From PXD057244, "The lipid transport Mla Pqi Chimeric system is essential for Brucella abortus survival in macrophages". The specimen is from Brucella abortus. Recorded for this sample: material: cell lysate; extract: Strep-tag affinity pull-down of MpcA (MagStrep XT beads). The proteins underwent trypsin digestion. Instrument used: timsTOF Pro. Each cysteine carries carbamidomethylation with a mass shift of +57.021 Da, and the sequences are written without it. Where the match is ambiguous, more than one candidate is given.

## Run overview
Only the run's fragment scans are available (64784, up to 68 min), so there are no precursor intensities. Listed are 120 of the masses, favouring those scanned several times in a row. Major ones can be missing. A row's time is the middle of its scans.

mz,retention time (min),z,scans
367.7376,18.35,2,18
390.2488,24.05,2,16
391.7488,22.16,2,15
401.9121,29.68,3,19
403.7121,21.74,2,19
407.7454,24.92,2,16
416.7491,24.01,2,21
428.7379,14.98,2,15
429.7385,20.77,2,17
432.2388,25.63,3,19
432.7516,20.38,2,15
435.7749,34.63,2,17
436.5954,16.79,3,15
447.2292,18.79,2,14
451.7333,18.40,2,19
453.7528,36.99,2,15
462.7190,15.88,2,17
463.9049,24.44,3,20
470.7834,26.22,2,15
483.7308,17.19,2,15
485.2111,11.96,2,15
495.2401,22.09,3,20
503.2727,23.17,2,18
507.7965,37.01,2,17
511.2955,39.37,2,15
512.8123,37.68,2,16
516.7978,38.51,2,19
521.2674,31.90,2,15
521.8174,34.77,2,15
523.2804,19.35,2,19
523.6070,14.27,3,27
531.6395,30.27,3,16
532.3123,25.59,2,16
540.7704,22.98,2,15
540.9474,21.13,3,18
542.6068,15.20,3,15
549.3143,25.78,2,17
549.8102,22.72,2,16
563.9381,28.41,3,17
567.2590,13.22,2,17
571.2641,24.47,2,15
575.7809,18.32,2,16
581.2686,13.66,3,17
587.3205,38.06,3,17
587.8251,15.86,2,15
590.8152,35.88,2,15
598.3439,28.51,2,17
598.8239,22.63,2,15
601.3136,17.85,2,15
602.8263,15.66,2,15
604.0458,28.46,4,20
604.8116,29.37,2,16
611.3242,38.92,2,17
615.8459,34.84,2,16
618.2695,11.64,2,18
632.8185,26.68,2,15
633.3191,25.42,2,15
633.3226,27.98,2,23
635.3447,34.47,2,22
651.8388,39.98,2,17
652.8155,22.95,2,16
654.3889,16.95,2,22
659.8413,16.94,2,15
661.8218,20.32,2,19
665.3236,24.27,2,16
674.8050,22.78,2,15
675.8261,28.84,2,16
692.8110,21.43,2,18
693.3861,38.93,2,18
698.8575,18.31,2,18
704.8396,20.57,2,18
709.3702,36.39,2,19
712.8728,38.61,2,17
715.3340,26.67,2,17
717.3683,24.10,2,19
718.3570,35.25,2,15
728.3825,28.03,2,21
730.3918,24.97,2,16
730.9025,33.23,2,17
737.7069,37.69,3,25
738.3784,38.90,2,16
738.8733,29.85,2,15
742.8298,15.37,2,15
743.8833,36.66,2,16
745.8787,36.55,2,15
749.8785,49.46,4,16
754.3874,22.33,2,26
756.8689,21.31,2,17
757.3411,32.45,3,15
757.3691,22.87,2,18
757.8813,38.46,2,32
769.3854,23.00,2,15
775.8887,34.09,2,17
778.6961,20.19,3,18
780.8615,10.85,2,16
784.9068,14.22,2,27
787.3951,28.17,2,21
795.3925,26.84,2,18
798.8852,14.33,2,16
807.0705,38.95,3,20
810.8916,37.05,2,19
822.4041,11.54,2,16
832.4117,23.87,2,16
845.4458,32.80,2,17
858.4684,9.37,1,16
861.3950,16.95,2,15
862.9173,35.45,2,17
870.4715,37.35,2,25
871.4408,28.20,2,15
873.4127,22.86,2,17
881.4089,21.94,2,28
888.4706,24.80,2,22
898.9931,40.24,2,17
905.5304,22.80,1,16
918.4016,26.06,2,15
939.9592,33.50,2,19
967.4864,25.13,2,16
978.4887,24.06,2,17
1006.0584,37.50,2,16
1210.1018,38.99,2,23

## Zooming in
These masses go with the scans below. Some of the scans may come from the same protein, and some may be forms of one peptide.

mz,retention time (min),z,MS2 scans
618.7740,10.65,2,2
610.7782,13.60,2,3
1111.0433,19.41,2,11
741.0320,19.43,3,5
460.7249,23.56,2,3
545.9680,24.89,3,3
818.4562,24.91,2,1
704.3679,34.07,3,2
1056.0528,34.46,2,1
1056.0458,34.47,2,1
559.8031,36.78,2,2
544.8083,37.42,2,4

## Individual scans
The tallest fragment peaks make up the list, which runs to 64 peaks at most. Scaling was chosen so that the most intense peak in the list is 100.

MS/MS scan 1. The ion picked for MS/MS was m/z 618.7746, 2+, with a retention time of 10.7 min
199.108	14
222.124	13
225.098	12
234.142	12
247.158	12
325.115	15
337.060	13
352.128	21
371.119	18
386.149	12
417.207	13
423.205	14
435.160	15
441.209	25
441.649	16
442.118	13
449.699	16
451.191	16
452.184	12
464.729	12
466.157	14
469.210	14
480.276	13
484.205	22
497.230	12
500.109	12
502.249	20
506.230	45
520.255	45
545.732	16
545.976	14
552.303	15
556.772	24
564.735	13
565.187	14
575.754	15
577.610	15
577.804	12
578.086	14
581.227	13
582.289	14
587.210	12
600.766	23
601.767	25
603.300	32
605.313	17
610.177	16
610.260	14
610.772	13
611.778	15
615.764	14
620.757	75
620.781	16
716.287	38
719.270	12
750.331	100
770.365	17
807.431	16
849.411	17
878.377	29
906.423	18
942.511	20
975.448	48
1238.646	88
Best match: ENSGVM[+15.9949]TPEEK
Match confidence: secure, 99%
Peak annotations: y4 = 502.249 | y5 = 603.300 | y6 = 750.331 | y7 = 849.411 | y8 = 906.423 | y9 2+ = 497.230 | y9-H2O = 975.448 | y10-NH3 2+ = 545.732 | b4-NH3 = 371.119 | b5-H2O = 469.210 | parent-NH3 2+ = 610.260

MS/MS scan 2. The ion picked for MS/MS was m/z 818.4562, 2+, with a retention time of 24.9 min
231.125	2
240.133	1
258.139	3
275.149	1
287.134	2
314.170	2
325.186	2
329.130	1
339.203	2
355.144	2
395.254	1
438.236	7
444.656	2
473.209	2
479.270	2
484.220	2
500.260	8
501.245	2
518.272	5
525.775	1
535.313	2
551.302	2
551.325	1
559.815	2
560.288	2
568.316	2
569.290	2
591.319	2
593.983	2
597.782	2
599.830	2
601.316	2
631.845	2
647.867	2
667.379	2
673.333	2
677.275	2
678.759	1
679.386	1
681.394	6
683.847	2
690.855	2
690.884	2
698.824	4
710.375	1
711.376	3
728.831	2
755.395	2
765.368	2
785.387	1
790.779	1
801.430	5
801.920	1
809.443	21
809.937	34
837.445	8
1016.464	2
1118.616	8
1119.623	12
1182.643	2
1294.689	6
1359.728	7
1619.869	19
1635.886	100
Best match: QFNKPLAGTQLYQK
Match confidence: probable, 90%
Peak annotations: y3 = 438.236 | y4 = 551.325 | y5 = 679.386 | y7 = 837.445 | y10 = 1118.616 | y10 2+ = 559.815 | b4 = 518.272 | b9 2+ = 479.270 | b11 2+ = 599.830 | y10-NH3 2+ = 551.302 | b4-H2O = 500.260 | b4-NH3 = 501.245 | b6-NH3 = 711.376 | b11-NH3 2+ = 591.319 | parent-H2O 2+ = 809.443 | parent-NH3 2+ = 809.937 | parent = 1635.886 | int GTQ = 287.134 | int PLAG = 339.203

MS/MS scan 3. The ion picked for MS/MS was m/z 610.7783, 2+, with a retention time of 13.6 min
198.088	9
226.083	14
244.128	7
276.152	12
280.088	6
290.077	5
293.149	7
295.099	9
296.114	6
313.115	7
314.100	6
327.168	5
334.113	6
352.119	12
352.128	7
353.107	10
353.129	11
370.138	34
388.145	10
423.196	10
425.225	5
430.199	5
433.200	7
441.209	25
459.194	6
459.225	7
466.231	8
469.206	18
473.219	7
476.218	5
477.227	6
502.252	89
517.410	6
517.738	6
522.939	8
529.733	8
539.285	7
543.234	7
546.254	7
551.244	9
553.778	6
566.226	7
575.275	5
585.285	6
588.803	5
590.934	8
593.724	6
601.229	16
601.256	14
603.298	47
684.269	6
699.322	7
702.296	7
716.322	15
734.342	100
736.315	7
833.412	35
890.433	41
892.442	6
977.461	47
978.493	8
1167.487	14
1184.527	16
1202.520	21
Against scan 1, this peptide measures about 15.99 Da lighter. Recurring here: that scan's y4 and y5. Shifted by that mass: that scan's y6 to 734.342, y7 to 833.412, y8 to 890.433.
Best match: ENSGVMTPEEK
Match confidence: secure, 99%
Peak annotations: y2 = 276.152 | y4 = 502.252 | y5 = 603.298 | y6 = 734.342 | y7 = 833.412 | y8 = 890.433 | y9 = 977.461 | y10 2+ = 546.254 | b4 = 388.145 | y5-H2O = 585.285 | y5-H2O 2+ = 293.149 | y6-H2O = 716.322 | b2-H2O = 226.083 | b3-H2O = 313.115 | b3-NH3 = 314.100 | b4-H2O = 370.138 | b5-H2O = 469.206 | b6-NH3 = 601.229 | int SGV = 244.128 | int MTPE = 459.194

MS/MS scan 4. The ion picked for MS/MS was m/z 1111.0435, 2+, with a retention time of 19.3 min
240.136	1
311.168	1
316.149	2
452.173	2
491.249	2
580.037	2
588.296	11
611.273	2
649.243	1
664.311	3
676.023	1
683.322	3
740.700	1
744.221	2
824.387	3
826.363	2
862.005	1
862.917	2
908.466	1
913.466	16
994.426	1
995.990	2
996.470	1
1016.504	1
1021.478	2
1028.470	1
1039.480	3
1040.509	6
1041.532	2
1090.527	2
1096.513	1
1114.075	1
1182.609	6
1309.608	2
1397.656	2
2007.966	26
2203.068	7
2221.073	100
Best match: AAAPADGQAASQPATPVEPSAGEK
Match confidence: probable, 90%
Peak annotations: y5 = 491.249 | y6 = 588.296 | y9 = 913.466 | y12 = 1182.609 | y18 2+ = 862.917 | y21 = 2007.966 | b4 = 311.168 | b10 = 824.387 | b12 = 1039.480 | y3-NH3 = 316.149 | y21-NH3 2+ = 995.990 | b8-H2O = 664.311 | b12-H2O = 1021.478 | parent = 2221.073 | int AAP = 240.136

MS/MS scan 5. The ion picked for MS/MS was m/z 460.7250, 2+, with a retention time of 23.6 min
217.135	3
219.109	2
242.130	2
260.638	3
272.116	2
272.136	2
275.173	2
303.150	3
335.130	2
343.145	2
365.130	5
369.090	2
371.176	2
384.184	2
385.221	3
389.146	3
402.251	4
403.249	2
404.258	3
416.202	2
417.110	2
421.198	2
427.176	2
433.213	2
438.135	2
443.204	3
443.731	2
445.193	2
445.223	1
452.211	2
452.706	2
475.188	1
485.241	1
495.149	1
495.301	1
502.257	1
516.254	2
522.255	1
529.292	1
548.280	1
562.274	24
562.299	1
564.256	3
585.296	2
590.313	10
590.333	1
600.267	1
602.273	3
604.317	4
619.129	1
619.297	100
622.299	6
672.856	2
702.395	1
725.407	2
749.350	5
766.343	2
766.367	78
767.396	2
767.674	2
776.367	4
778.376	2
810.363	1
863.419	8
Best match: GPFGCLNR
Match confidence: secure, 99%
Peak annotations: y3 = 402.251 | y4 = 562.274 | y5 = 619.297 | y6 = 766.367 | y7 = 863.419 | y2-NH3 = 272.136 | y3-NH3 = 385.221 | y5-NH3 = 602.273 | parent-NH3 2+ = 452.211 | int FGC = 365.130

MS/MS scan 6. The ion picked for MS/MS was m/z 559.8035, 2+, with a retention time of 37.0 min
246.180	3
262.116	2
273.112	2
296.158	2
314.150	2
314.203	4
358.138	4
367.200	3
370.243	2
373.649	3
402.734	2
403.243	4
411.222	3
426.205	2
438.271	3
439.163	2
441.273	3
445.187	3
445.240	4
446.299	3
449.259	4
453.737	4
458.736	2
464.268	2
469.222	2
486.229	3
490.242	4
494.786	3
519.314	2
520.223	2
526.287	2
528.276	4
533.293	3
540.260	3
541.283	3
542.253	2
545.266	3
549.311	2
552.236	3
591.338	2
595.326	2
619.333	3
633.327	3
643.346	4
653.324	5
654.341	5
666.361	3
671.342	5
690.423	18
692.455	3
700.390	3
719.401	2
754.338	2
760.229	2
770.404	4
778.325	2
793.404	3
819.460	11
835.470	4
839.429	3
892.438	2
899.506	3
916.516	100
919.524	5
Best match: MAPEMISIVK
Match confidence: secure, 98%
Peak annotations: y2 = 246.180 | y4 = 446.299 | y6 = 690.423 | y7 = 819.460 | y8 = 916.516 | y8-NH3 = 899.506 | int PEMISI = 671.342

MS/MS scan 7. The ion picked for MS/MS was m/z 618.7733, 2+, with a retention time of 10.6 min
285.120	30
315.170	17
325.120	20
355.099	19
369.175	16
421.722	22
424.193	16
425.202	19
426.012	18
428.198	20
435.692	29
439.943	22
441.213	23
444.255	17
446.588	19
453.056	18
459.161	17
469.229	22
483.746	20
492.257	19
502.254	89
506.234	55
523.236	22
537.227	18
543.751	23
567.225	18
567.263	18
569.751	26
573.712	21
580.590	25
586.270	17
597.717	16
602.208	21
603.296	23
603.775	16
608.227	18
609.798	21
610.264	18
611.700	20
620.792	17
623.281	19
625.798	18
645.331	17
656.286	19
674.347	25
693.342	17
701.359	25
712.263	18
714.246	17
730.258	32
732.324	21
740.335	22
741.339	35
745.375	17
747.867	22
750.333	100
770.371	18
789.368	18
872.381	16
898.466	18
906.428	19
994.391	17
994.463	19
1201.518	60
Same precursor as scan 1 and at about the same time. Recurring here: scan 1's y4, y5, y6 and y8.
Best match: ENSGVM[+15.9949]TPEEK
Match confidence: secure, 99%
Peak annotations: y4 = 502.254 | y5 = 603.296 | y6 = 750.333 | y7 2+ = 425.202 | y8 = 906.428 | y5-NH3 = 586.270 | y6-H2O = 732.324 | parent-NH3 2+ = 610.264

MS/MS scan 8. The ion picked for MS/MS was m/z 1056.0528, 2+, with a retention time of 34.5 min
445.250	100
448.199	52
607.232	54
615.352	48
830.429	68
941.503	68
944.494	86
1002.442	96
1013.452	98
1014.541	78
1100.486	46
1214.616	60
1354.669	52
Best match: AVGQSVEQVQAAGEAAAVAAQR
Match confidence: uncertain, 60%
Peak annotations: y4 = 445.250 | y6 = 615.352 | y11 = 1014.541 | b14 = 1354.669

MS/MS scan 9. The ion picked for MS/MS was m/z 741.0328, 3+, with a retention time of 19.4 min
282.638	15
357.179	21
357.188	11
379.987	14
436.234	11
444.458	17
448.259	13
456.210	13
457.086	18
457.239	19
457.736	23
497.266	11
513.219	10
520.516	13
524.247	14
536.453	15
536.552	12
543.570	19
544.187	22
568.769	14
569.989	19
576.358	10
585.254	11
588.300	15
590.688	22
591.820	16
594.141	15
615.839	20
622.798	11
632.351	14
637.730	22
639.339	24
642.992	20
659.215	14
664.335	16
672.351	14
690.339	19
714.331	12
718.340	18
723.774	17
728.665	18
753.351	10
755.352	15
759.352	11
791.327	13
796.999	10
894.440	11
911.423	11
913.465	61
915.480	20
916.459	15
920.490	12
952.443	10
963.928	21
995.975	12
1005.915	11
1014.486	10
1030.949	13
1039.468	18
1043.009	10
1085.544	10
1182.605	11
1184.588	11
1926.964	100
Same neutral mass as scan 4, in a different charge state and at about the same time. The peaks in common include scan 4's b12, y6, y9 and y12.
Best match: AAAPADGQAASQPATPVEPSAGEK
Match confidence: probable, 90%
Peak annotations: y6 = 588.300 | y9 = 913.465 | y9 2+ = 457.239 | y11 = 1085.544 | y12 = 1182.605 | b9 = 753.351 | b11 = 911.423 | b12 = 1039.468 | y14-H2O 2+ = 690.339 | y21-NH3 2+ = 995.975

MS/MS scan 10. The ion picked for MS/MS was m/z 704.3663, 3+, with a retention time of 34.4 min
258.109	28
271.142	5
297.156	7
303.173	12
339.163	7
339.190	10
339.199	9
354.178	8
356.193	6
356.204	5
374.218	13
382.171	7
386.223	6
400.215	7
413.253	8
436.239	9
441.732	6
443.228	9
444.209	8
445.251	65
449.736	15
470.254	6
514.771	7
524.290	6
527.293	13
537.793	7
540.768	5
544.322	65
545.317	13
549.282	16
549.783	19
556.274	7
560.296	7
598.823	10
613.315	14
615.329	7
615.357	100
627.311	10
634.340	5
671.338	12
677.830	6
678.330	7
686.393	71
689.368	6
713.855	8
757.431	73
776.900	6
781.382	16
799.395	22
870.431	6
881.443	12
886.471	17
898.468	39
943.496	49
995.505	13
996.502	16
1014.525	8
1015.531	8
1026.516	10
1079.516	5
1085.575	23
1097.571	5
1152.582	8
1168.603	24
Best match: AVGQSVEQVQAAGEAAAVAAQR
Match confidence: secure, 99%
Peak annotations: y2 = 303.173 | y3 = 374.218 | y4 = 445.251 | y5 = 544.322 | y6 = 615.357 | y7 = 686.393 | y8 = 757.431 | y9 = 886.471 | y10 = 943.496 | y11 = 1014.525 | y12 = 1085.575 | b4 = 356.193 | b5 = 443.228 | b7 = 671.338 | b8 = 799.395 | b9 = 898.468 | b10 = 1026.516 | b11 = 1097.571 | b12 = 1168.603 | y3-H2O = 356.204 | y5-NH3 = 527.293 | y11-H2O = 996.502 | y16-NH3 2+ = 776.900 | b4-NH3 = 339.163 | b6-H2O = 524.290 | b8-H2O = 781.382 | b9-NH3 = 881.443 | int EQ = 258.109 | int QAA = 271.142 | int QSVE = 444.209 | y11 iso1 = 1015.531

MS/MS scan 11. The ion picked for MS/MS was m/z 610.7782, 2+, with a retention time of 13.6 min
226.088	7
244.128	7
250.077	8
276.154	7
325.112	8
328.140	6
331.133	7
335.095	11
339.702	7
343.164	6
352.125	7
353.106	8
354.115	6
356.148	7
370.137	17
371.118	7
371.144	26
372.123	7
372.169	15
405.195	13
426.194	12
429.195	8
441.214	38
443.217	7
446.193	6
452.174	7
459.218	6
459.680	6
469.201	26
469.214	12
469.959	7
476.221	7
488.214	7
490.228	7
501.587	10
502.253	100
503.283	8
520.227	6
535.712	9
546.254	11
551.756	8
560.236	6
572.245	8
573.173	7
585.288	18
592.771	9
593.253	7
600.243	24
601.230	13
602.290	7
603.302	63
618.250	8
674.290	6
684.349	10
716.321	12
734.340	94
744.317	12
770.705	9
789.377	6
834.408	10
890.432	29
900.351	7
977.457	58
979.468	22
The same precursor as scan 3 and at about the same time. Shared peaks include that scan's y2, y4, y5, y6, y8, y9 and y10 2+.
Best match: ENSGVMTPEEK
Match confidence: secure, 99%
Peak annotations: y2 = 276.154 | y3 = 405.195 | y4 = 502.253 | y5 = 603.302 | y6 = 734.340 | y8 = 890.432 | y9 = 977.457 | y10 2+ = 546.254 | b6 = 618.250 | y5-H2O = 585.288 | y6-H2O = 716.321 | b4-H2O = 370.137 | b4-NH3 = 371.118 | b5-H2O = 469.201 | b6-H2O = 600.243 | b6-NH3 = 601.230 | int SGV = 244.128

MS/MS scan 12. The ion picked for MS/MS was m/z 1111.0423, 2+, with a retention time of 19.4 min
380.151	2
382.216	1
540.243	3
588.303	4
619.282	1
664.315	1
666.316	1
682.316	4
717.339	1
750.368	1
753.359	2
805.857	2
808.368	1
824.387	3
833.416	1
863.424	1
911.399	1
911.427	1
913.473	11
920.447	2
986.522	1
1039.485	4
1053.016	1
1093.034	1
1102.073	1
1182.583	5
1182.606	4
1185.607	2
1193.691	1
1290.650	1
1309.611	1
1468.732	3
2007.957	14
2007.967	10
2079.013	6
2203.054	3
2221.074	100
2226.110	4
The same precursor as scan 4 and at about the same time. Recurring here: scan 4's b10, b12, y6, y9, y12 and y21.
Best match: AAAPADGQAASQPATPVEPSAGEK
Match confidence: probable, 90%
Peak annotations: y6 = 588.303 | y7 = 717.339 | y9 = 913.473 | y12 = 1182.606 | y15 = 1468.732 | y19 2+ = 920.447 | y21 = 2007.957 | y22 = 2079.013 | b5 = 382.216 | b8 = 682.316 | b9 = 753.359 | b10 = 824.387 | b11 = 911.427 | b12 = 1039.485 | b8-H2O = 664.315 | parent = 2221.074 | int PADGQA = 540.243

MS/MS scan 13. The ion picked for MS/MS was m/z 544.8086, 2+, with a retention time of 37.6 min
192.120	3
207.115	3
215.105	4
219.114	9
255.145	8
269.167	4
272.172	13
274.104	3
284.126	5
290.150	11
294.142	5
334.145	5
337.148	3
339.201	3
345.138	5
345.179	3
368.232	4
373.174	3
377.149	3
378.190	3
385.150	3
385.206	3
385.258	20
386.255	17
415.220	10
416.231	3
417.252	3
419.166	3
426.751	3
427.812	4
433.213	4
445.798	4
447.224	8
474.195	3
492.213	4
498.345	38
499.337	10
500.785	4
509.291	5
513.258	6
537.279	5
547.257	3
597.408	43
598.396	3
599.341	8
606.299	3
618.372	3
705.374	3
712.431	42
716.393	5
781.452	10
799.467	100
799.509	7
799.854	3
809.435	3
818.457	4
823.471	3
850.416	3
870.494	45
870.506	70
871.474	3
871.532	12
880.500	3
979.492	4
Best match: AFASDVLLPR
Match confidence: secure, 99%
Peak annotations: y2 = 272.172 | y3 = 385.258 | y4 = 498.345 | y5 = 597.408 | y6 = 712.431 | y7 = 799.467 | y8 = 870.506 | y9 2+ = 509.291 | b2 = 219.114 | b3 = 290.150 | b5 = 492.213 | y2-NH3 = 255.145 | y3-NH3 = 368.232 | y7-H2O = 781.452 | y8-H2O 2+ = 426.751 | y9-NH3 2+ = 500.785 | b5-H2O = 474.195 | int DV = 215.105 | int ASD = 274.104 | int ASDV = 373.174 | int SDVL = 415.220

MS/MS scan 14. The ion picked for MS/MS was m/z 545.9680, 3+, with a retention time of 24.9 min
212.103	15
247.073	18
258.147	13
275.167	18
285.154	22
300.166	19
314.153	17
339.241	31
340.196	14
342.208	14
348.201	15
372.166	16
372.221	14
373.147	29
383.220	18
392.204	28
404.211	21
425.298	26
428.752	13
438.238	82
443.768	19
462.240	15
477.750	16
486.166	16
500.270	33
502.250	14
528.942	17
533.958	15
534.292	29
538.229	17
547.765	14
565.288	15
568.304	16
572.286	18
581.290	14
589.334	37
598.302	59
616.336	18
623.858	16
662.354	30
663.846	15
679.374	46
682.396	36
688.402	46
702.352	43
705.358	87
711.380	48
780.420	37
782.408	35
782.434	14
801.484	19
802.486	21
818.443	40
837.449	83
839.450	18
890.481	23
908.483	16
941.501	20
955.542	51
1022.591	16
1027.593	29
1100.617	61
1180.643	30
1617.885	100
The same neutral mass as scan 2, in a different charge state and at about the same time. Shared peaks include that scan's y3, y5 and y7.
Best match: QFNKPLAGTQLYQK
Match confidence: secure, 99%
Peak annotations: y2 = 275.167 | y3 = 438.238 | y5 = 679.374 | y5 2+ = 340.196 | y6 = 780.420 | y7 = 837.449 | y8 = 908.483 | y11 2+ = 623.858 | y2-NH3 = 258.147 | y4-NH3 = 534.292 | y5-NH3 = 662.354 | y8-H2O = 890.481 | y10-H2O = 1100.617 | b3-H2O = 372.166 | b3-NH3 = 373.147 | b4-H2O = 500.270 | b5-NH3 = 598.302 | b6-NH3 = 711.380 | b7-NH3 = 782.408 | b8-NH3 = 839.450 | b11-H2O = 1180.643 | parent 2+ = 818.443 | int PLAGTQ = 568.304

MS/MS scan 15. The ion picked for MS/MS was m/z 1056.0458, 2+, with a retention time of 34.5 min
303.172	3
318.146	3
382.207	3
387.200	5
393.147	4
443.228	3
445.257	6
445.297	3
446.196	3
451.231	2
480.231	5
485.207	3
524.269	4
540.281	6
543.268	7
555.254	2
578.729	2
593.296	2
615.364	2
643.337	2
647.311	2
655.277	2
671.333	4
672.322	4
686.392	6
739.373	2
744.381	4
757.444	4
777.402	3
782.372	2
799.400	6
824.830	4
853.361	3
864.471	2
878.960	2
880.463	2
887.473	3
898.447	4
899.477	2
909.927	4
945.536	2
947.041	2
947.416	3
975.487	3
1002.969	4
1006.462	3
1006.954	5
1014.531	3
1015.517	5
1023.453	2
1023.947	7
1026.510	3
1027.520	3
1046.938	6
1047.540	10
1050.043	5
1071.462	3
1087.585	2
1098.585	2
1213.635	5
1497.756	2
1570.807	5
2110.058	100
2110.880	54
The same neutral mass as scan 10, in a different charge state and at about the same time. Recurring here: that scan's b9, b10, y2, y4, y6, y7, y8 and y11.
Best match: AVGQSVEQVQAAGEAAAVAAQR
Match confidence: secure, 99%
Peak annotations: y2 = 303.172 | y4 = 445.257 | y6 = 615.364 | y7 = 686.392 | y8 = 757.444 | y11 = 1014.531 | y13 = 1213.635 | b5 = 443.228 | b7 = 671.333 | b8 = 799.400 | b9 = 898.447 | b10 = 1026.510 | b8-NH3 = 782.372 | b9-H2O = 880.463 | parent-NH3 2+ = 1047.540 | b10 iso1 = 1027.520

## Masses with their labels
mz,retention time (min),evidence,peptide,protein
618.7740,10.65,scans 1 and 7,ENSGVM[+15.9949]TPEEK,"Antifreeze protein, type I (Q57C63)"
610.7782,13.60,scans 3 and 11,ENSGVMTPEEK,"Antifreeze protein, type I (Q57C63)"
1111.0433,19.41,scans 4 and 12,AAAPADGQAASQPATPVEPSAGEK,"Antifreeze protein, type I (Q57C63)"
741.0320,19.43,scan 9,AAAPADGQAASQPATPVEPSAGEK,"Antifreeze protein, type I (Q57C63)"
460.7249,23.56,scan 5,GPFGCLNR,glutaryl-CoA dehydrogenase (ETF) (Q57D52)
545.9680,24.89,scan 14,QFNKPLAGTQLYQK,glutaryl-CoA dehydrogenase (ETF) (Q57D52)
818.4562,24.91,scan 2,QFNKPLAGTQLYQK,glutaryl-CoA dehydrogenase (ETF) (Q57D52)
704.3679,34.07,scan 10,AVGQSVEQVQAAGEAAAVAAQR,"Antifreeze protein, type I (Q57C63)"
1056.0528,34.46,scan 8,AVGQSVEQVQAAGEAAAVAAQR (uncertain),"Antifreeze protein, type I (Q57C63), if the peptide is right"
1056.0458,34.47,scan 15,AVGQSVEQVQAAGEAAAVAAQR,"Antifreeze protein, type I (Q57C63)"
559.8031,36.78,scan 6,MAPEMISIVK,glutaryl-CoA dehydrogenase (ETF) (Q57D52)
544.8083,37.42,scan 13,AFASDVLLPR,glutaryl-CoA dehydrogenase (ETF) (Q57D52)

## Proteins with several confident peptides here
- Scans 1, 3, 4, 7, 9, 10, 11, 12 and 15: 3 peptides of Antifreeze protein, type I (BruAb1_1441, Q57C63). These scans cover residues 45-68, 78-88 and 105-126 of its 134 residues. Scan 8 may belong here too.
- Scans 2, 5, 6, 13 and 14: 4 peptides of glutaryl-CoA dehydrogenase (ETF) (BruAb1_1091, Q57D52). These scans cover residues 31-40, 244-251, 280-293 and 321-330 of its 394 residues.